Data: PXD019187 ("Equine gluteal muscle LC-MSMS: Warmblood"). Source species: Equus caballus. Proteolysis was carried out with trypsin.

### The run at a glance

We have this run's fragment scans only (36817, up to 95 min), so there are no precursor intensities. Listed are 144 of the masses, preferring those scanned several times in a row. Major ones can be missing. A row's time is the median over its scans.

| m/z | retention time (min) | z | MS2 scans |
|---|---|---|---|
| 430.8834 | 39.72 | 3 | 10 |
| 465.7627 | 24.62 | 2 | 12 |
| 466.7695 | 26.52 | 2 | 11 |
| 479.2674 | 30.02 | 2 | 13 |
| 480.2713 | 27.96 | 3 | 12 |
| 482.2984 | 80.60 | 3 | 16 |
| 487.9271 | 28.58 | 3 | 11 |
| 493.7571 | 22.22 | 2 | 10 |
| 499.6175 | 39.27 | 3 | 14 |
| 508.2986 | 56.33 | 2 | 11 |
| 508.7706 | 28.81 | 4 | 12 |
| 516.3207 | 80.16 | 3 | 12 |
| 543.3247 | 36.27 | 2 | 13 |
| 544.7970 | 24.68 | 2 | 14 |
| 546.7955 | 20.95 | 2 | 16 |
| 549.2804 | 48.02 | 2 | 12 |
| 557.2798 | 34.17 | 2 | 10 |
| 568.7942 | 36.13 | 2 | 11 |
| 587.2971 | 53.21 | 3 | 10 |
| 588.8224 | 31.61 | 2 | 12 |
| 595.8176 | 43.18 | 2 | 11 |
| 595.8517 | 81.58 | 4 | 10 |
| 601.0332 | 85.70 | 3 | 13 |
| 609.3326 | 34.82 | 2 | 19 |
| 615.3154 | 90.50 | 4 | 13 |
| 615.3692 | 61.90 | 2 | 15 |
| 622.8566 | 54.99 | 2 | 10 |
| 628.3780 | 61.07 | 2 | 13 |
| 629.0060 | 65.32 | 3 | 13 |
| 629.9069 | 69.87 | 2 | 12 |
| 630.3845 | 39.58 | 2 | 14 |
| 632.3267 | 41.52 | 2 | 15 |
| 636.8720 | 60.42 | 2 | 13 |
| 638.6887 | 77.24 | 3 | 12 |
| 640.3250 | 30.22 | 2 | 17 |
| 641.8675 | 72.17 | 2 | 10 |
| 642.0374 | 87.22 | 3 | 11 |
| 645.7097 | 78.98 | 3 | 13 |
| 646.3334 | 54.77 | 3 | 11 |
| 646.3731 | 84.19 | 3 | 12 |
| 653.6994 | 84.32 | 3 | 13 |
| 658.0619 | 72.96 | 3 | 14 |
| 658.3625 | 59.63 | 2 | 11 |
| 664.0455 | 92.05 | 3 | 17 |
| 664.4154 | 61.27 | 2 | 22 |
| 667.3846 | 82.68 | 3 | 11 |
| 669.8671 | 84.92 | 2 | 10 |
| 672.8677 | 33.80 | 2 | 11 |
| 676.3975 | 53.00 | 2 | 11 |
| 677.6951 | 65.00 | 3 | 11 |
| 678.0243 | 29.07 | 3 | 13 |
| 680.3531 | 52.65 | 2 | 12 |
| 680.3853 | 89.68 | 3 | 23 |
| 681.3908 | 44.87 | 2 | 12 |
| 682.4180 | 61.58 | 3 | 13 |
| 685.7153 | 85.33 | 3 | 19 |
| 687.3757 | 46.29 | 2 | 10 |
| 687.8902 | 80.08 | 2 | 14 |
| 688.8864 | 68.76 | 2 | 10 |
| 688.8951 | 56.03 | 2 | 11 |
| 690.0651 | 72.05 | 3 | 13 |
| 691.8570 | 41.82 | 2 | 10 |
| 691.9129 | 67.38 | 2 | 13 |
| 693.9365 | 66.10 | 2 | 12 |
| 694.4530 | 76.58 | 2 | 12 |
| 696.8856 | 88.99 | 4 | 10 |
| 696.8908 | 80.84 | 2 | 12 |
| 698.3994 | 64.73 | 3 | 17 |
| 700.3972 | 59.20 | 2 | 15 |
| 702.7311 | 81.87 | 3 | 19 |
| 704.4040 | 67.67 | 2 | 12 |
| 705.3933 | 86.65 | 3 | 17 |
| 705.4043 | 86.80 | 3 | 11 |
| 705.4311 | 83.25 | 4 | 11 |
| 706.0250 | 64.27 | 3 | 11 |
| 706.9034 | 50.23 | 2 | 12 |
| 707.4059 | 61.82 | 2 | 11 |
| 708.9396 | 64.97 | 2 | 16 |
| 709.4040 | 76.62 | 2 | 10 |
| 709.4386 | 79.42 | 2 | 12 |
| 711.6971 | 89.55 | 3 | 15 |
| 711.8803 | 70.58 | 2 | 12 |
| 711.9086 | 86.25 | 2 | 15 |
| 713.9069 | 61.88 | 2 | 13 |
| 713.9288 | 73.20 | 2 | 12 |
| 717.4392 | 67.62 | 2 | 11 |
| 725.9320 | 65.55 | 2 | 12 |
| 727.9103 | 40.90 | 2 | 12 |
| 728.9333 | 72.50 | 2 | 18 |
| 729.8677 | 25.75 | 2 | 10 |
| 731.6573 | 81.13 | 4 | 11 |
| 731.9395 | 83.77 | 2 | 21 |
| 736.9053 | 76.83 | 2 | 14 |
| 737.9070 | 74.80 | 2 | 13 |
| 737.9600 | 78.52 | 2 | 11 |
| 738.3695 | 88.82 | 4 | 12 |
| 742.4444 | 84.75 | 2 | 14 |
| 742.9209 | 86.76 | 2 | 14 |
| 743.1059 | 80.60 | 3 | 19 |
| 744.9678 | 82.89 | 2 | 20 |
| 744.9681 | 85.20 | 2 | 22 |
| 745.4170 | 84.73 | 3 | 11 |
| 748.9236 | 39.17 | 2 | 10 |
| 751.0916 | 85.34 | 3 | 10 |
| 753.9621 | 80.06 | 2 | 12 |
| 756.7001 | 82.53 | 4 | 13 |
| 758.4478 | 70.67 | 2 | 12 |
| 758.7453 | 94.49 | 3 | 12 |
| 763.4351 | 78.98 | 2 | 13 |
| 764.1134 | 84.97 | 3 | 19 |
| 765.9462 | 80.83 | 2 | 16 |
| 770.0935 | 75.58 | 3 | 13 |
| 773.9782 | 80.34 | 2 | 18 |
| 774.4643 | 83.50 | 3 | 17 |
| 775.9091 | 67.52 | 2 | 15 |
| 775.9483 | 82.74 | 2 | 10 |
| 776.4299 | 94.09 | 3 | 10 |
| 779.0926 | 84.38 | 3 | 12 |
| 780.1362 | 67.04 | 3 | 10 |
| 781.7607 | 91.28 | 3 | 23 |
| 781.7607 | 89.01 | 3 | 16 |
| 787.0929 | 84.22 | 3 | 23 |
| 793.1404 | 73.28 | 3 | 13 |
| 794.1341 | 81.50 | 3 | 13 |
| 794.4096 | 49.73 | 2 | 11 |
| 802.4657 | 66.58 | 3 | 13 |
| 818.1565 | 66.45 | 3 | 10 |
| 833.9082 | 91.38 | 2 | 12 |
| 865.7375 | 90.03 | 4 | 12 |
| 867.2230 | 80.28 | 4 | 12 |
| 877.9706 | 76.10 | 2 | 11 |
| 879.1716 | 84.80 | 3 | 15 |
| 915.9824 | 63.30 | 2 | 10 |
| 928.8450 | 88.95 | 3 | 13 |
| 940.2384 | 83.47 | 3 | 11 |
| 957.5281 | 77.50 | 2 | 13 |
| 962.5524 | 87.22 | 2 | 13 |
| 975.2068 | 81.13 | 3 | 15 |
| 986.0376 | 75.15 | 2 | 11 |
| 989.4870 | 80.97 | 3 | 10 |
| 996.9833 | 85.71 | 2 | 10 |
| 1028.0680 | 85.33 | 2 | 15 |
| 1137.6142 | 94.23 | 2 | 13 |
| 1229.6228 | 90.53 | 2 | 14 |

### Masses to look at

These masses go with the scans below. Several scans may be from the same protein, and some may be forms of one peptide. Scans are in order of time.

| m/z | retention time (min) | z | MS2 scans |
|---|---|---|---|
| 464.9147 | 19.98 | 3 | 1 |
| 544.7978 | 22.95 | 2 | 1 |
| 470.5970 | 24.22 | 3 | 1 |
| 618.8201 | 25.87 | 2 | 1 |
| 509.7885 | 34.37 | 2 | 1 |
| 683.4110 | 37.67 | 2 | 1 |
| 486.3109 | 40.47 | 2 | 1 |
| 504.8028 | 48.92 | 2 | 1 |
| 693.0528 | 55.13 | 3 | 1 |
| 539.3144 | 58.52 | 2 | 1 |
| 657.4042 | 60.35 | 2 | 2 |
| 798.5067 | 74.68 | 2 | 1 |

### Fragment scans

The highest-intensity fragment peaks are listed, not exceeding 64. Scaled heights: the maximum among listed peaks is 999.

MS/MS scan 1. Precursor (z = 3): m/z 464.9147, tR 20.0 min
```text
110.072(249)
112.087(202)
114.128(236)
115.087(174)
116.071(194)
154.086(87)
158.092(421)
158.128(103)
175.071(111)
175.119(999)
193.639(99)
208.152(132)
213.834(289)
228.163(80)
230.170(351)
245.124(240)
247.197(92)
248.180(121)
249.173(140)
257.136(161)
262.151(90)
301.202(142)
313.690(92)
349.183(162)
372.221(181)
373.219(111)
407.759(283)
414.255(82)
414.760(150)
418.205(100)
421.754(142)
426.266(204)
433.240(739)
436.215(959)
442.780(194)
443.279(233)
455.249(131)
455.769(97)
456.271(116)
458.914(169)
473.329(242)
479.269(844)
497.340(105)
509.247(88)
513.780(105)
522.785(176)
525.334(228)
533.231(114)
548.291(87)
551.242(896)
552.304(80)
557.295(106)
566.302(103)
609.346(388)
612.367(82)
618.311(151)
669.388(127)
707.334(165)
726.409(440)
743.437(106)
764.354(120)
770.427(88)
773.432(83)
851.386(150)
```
Proposed sequence: [TMT6plex]-RGVSGGVDSSSR
Match confidence: high
Lower-ranked matches: none found
From: Transforming acidic coiled-coil containing protein 2 (TACC2, A0A3Q2HTI7)
Assigned peaks: y1 (175.119), y4 (436.215), y5 (551.242), b8^2+ (479.269), b6-17 (726.409), y1-17 (158.092), tag ion (230.170), y2-17 (245.124), b3-17 (525.334), b2-17 (426.266), imm(R-17) (112.087), b6^2+ (372.221), b9^2+ (522.785), precursor-18^3+ (458.914), y7 (707.334), y3 (349.183), y9 (851.386), b7^2+ (421.754), b5-17 (669.388), y8 (764.354), y5-18 (533.231), int SS (175.071), b10-18^2+ (557.295), b6 (743.437), b9-18^2+ (513.780), b10^2+ (566.302), y4-18 (418.205), b1^2+ (193.639), y2 (262.151), b4-17 (612.367)

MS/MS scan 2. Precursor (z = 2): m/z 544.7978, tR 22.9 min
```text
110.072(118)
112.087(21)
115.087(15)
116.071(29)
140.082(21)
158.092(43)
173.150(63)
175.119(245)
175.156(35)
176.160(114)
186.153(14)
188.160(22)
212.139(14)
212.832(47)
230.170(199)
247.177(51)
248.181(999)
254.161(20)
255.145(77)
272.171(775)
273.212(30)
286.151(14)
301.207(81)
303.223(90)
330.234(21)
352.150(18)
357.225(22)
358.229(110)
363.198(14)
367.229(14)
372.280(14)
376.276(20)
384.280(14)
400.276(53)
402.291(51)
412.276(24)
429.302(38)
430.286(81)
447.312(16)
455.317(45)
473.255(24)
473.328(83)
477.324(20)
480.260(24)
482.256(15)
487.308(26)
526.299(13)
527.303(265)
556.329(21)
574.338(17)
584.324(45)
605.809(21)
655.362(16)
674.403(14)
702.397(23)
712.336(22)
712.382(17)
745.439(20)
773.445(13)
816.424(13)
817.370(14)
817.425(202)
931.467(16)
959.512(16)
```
Proposed sequence: [TMT6plex]-AVSSQDPR
Match confidence: high
Lower-ranked matches: none found
From: Transforming acidic coiled-coil containing protein 2 (TACC2, A0A3Q2HTI7)
Assigned peaks: y2 (272.171), y1 (175.119), b6 (817.425), tag ion (230.170), b1 (301.207), y2-17 (255.145), b2 (400.276), y1-17 (158.092), a1 (273.212), b3 (487.308), b5 (702.397), imm(R-17) (112.087), b4-18 (556.329), y2-18 (254.161), b4 (574.338), a5 (674.403), a2 (372.280)

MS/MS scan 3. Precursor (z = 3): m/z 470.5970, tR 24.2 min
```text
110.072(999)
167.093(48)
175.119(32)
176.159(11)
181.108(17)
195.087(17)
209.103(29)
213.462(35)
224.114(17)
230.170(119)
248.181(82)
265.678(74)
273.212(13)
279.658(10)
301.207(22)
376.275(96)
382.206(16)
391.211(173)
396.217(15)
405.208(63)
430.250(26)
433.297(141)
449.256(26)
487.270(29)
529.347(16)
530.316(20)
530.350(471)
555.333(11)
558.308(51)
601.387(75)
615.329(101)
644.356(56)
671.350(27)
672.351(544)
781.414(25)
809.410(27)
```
Proposed sequence: [TMT6plex]-AEGAGGHAPGK[TMT6plex]
Match confidence: high
Lower-ranked matches: none found
From: 5'-AMP-activated protein kinase subunit beta-1 (PRKAB2, F6UUV8)
Assigned peaks: imm(H) (110.072), b6 (672.351), y3 (530.350), y2 (433.297), tag ion (230.170), b5 (615.329), y1 (376.275), y4 (601.387), y3^2+ (265.678), b7^2+ (405.208), a6 (644.356), b4 (558.308), int GH-28 (167.093), int HA (209.103), b3 (487.270), b7 (809.410), b2 (430.250), a7 (781.414), b1 (301.207), a4 (530.316), int GH (195.087), int HA-28 (181.108), a1 (273.212)

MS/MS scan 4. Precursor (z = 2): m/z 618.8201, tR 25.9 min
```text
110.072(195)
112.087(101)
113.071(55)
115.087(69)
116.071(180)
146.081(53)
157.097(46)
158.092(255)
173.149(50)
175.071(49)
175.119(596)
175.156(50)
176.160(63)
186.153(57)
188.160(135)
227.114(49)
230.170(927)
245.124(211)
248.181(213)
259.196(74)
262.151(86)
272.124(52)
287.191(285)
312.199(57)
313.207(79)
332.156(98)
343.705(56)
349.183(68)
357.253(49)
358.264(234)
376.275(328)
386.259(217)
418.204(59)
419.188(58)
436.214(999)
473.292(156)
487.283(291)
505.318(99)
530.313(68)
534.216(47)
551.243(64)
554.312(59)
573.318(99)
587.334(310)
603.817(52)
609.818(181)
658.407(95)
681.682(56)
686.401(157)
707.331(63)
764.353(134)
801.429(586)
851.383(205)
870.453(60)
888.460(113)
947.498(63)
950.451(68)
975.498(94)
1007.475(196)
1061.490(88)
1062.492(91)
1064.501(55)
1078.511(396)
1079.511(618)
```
Relative to scan 1, this peptide measures about 156.10 Da lighter. The peaks in common include scan 1's y1, y2, y3, y4, y5, y7, y8 and y9. Shifted by that mass: scan 1's b6 to 587.334 (b5 here).
Proposed sequence: [TMT6plex]-GVSGGVDSSSR
Match confidence: high
Lower-ranked matches: none found
From: Transforming acidic coiled-coil containing protein 2 (TACC2, A0A3Q2HTI7)
Assigned peaks: y4 (436.214), tag ion (230.170), y1 (175.119), b7 (801.429), b5 (587.334), b1 (287.191), y1-17 (158.092), a2 (358.264), b2 (386.259), y2-17 (245.124), y9 (851.383), precursor-18^2+ (609.818), b6 (686.401), b3 (473.292), y8 (764.353), b8 (888.460), imm(R-17) (112.087), y3-17 (332.156), a6 (658.407), b9 (975.498), y2 (262.151), a1 (259.196), y3 (349.183), y10 (950.451), b4 (530.313), y5 (551.243), y7 (707.331), a9 (947.498), b8-18 (870.453), y4-18 (418.204), y4-17 (419.188), int GVD (272.124), int SS (175.071), y5-17 (534.216), int GV (157.097)

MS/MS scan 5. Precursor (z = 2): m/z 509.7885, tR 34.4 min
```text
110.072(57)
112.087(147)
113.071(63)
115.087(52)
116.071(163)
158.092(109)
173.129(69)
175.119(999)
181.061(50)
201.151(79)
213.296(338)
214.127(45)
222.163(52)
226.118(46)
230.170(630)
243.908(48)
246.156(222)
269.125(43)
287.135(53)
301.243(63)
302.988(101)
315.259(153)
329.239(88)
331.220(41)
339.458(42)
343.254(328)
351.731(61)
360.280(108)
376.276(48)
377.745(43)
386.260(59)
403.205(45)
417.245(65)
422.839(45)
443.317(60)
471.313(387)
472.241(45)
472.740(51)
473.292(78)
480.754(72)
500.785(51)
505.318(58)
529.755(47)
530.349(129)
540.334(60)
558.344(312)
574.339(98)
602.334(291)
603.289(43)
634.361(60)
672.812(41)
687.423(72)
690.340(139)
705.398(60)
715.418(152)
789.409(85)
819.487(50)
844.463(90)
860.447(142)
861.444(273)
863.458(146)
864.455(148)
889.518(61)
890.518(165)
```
Proposed sequence: [TMT6plex]-VGSEIER
Match confidence: fairly high
Lower-ranked matches: none found
From: Heterogeneous nuclear ribonucleoprotein M (HNRNPM, A0A9L0T5R9)
Assigned peaks: y1 (175.119), tag ion (230.170), b4 (602.334), b5 (715.418), imm(R-17) (112.087), y6 (690.340), y1-17 (158.092), a4 (574.339), b6 (844.463), b1 (329.239), b3 (473.292), a5 (687.423), y3 (417.245), a1 (301.243), b2 (386.260), y2-17 (287.135), precursor-18^2+ (500.785)

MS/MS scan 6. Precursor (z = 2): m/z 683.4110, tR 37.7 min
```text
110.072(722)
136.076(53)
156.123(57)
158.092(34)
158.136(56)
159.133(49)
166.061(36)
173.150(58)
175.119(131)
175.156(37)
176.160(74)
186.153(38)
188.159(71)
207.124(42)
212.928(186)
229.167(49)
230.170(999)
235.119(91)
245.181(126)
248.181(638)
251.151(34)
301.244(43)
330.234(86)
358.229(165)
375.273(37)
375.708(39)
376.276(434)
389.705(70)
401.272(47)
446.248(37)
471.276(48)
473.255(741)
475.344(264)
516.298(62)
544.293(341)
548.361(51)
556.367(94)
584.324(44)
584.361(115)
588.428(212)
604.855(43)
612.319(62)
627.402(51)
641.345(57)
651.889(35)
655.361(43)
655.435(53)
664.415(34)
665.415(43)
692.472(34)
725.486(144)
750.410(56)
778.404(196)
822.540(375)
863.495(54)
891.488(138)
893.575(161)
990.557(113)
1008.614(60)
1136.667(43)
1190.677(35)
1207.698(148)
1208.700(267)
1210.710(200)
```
Proposed sequence: [TMT6plex]-QDAPHLVK[TMT6plex]
Match confidence: high
Lower-ranked matches: none found
From: Ribosomal protein S6 kinase (RPS6KA3, A0A9L0RJJ0)
Assigned peaks: tag ion (230.170), b2 (473.255), imm(H) (110.072), y1 (376.276), y5 (822.540), b3 (544.293), y2 (475.344), y3 (588.428), b5 (778.404), b1 (358.229), y6 (893.575), y4 (725.486), b6 (891.488), b7 (990.557), int PH (235.119), a1 (330.234), b5^2+ (389.705), a3 (516.298), b4 (641.345), a5 (750.410), a6 (863.495), int PH-28 (207.124), b6^2+ (446.248), int HL (251.151)

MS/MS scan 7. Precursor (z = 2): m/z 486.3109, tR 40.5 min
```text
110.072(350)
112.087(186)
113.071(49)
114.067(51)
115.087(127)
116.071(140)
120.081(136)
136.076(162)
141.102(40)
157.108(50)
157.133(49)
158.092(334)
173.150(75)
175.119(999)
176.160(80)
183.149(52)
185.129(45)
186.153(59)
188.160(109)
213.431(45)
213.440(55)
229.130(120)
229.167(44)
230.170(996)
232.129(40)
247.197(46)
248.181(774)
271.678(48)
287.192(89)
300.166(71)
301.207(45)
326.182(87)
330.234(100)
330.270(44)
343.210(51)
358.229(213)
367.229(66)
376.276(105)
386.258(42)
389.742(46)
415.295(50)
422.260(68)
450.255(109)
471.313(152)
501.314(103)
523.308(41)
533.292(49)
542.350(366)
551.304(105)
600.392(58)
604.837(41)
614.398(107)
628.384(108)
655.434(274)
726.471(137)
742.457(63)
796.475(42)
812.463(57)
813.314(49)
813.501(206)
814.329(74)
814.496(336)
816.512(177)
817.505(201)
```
Proposed sequence: [TMT6plex]-QIALAAR
Match confidence: high
Lower-ranked matches: none found
From: Transforming acidic coiled-coil containing protein 2 (TACC2, A0A3Q2HTI7)
Assigned peaks: y1 (175.119), tag ion (230.170), b3 (542.350), y1-17 (158.092), b4 (655.434), b1 (358.229), imm(R-17) (112.087), b2 (471.313), b5 (726.471), y2-17 (229.130), y6 (614.398), y5 (501.314), a1 (330.234), y3-17 (300.166), y1-18 (157.108)

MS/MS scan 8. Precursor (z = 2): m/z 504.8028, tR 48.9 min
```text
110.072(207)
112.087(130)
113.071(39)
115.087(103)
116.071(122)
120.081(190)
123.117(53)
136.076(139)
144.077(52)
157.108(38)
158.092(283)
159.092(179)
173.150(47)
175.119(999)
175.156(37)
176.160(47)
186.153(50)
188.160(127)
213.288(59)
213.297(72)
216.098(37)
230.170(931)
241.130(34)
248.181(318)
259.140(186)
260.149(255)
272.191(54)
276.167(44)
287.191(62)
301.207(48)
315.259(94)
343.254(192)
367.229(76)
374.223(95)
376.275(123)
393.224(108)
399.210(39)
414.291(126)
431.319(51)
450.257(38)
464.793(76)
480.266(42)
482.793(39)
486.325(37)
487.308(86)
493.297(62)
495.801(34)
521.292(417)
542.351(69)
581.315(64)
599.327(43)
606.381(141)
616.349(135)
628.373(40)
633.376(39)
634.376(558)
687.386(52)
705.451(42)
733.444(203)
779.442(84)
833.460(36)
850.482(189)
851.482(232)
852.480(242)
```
Proposed sequence: [TMT6plex]-GSFLVTR
Match confidence: high
Lower-ranked matches: none found
From: Peroxisomal multifunctional enzyme type 2 (HSD17B4, A0A3Q2LE65)
Assigned peaks: y1 (175.119), tag ion (230.170), b4 (634.376), b3 (521.292), y1-17 (158.092), b5 (733.444), imm(F) (120.081), y2-17 (259.140), a4 (606.381), imm(R-17) (112.087), b2 (374.223), a3 (493.297), b1 (287.191), y2 (276.167), a5 (705.451), y1-18 (157.108), precursor-18^2+ (495.801)

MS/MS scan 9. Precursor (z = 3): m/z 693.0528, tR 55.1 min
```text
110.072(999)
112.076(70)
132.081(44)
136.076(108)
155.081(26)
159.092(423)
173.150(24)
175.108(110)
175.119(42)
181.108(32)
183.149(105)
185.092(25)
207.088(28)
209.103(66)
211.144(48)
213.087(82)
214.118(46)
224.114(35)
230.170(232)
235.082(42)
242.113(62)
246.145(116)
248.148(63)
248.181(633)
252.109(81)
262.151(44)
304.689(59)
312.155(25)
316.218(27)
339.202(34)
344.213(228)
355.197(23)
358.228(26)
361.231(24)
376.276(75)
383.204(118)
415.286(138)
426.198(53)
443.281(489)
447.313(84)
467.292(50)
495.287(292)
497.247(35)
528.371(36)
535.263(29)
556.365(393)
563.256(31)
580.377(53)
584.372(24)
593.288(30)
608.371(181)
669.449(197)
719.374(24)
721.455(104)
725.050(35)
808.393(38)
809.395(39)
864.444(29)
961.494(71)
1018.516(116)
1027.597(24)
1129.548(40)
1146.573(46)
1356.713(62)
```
Proposed sequence: [TMT6plex]-AGHIIPLQGPGLTTTESR
Match confidence: high
Lower-ranked matches: none found
From: Lysosomal alpha-glucosidase (GAA, F6W5W1)
Assigned peaks: imm(H) (110.072), b3 (495.287), tag ion (230.170), b4 (608.371), y10 (1018.516), b5 (721.455), y9 (961.494), b3^2+ (248.148), y13 (1356.713), b4^2+ (304.689), a4 (580.377), a3 (467.292), y11 (1146.573), y2 (262.151), y1 (175.119), y11-17 (1129.548), int PLQ (339.202), y5 (593.288), y8 (864.444), b2 (358.228), b5^2+ (361.231)

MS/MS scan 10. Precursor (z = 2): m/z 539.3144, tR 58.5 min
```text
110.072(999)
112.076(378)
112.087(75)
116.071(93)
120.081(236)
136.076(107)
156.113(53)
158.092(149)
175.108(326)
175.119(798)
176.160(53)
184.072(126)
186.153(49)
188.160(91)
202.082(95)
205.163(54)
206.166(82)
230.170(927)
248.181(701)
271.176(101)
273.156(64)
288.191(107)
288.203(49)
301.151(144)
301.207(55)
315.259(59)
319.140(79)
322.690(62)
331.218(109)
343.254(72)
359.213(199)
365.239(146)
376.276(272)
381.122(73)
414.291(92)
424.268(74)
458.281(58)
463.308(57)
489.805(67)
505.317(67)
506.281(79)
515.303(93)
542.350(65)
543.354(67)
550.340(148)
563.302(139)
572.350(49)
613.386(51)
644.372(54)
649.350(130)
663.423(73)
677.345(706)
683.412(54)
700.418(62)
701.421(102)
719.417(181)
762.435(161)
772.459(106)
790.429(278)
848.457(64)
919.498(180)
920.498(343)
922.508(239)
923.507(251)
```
Proposed sequence: [TMT6plex]-EFGNLIR
Match confidence: high
Lower-ranked matches: none found
From: Cytochrome b-c1 complex subunit 8 (UQCRQ, A0A3Q2HF92)
Assigned peaks: tag ion (230.170), y1 (175.119), b4 (677.345), b5 (790.429), imm(F) (120.081), b1 (359.213), y6 (719.417), a5 (762.435), y1-17 (158.092), b3 (563.302), a4 (649.350), a1 (331.218), y2-17 (271.176), b2 (506.281), int FGN (319.140), imm(R-17) (112.087), y2 (288.203), y5 (572.350)

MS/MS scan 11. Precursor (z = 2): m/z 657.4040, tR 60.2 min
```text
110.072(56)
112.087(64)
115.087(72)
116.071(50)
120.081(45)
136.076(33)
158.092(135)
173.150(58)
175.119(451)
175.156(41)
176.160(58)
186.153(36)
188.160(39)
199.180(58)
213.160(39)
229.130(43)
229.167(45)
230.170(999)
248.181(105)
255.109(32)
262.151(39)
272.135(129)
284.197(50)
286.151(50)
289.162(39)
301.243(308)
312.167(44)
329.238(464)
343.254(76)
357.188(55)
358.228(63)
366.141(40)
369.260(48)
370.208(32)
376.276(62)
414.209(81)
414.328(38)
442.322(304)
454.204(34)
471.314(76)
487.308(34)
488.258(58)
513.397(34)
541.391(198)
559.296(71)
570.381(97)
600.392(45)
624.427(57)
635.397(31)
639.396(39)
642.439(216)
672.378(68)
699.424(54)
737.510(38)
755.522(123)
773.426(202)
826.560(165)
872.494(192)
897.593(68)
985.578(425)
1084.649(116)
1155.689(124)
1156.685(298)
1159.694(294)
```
Proposed sequence: [TMT6plex]-VLVTLAAQNR
Match confidence: high
Lower-ranked matches: none found
From: FAST kinase domain-containing protein 4 (TBRG4, F7AT02)
Assigned peaks: tag ion (230.170), b1 (329.238), y1 (175.119), y9 (985.578), a1 (301.243), b2 (442.322), b4 (642.439), y7 (773.426), b3 (541.391), y8 (872.494), b6 (826.560), y1-17 (158.092), y2-17 (272.135), b5 (755.522), y5 (559.296), b7 (897.593), y6 (672.378), imm(R-17) (112.087), y4 (488.258), b4-18 (624.427), y2 (289.162), int LV (213.160), b5-18 (737.510), a2 (414.328), a3 (513.397)

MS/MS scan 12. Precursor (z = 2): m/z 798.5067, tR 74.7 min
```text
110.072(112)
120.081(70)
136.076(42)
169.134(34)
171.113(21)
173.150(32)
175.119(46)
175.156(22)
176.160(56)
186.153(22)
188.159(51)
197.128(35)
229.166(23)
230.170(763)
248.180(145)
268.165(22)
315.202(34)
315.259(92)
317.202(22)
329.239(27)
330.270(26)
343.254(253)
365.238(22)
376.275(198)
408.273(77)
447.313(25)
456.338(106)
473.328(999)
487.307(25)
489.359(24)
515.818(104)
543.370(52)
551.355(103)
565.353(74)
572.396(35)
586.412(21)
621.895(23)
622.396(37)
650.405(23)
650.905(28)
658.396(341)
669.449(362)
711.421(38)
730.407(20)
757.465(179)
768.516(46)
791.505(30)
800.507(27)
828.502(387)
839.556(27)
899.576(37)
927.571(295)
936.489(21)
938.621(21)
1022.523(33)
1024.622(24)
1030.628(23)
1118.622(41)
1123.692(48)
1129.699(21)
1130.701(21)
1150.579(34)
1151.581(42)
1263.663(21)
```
Proposed sequence: [TMT6plex]-LLSDVAVPVPK[TMT6plex]
Match confidence: high
Lower-ranked matches: none found
From: Quinone oxidoreductase (CRYZ, F6WB51)
Assigned peaks: y2 (473.328), tag ion (230.170), b6 (828.502), y4 (669.449), b4 (658.396), b7 (927.571), b1 (343.254), y1 (376.275), b5 (757.465), b2 (456.338), a1 (315.259), b3 (543.370), b9 (1123.692), y5 (768.516), a7 (899.576), int VP (197.128), y3 (572.396), int VP-28 (169.134), y6 (839.556), a6 (800.507), b8 (1024.622), int AVP (268.165), y7 (938.621), int VA (171.113)

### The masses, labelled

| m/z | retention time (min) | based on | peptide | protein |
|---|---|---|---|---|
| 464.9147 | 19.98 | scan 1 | [TMT6plex]-RGVSGGVDSSSR | TACC2 |
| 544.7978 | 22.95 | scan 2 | [TMT6plex]-AVSSQDPR | TACC2 |
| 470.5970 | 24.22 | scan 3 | [TMT6plex]-AEGAGGHAPGK[TMT6plex] | PRKAB2 |
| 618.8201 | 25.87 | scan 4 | [TMT6plex]-GVSGGVDSSSR | TACC2 |
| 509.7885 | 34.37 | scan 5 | [TMT6plex]-VGSEIER | HNRNPM |
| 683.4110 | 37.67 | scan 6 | [TMT6plex]-QDAPHLVK[TMT6plex] | RPS6KA3 |
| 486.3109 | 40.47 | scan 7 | [TMT6plex]-QIALAAR | TACC2 |
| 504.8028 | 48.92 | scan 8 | [TMT6plex]-GSFLVTR | HSD17B4 |
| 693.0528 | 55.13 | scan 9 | [TMT6plex]-AGHIIPLQGPGLTTTESR | GAA |
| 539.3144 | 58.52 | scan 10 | [TMT6plex]-EFGNLIR | UQCRQ |
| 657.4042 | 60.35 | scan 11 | [TMT6plex]-VLVTLAAQNR | TBRG4 |
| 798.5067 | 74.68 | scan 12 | [TMT6plex]-LLSDVAVPVPK[TMT6plex] | CRYZ |

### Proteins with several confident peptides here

- Scans 1, 2, 4 and 7: 4 peptides of Transforming acidic coiled-coil containing protein 2 (TACC2, A0A3Q2HTI7). These scans cover residues 1275-1282, 1414-1425 and 2741-2747 of its 2992 residues.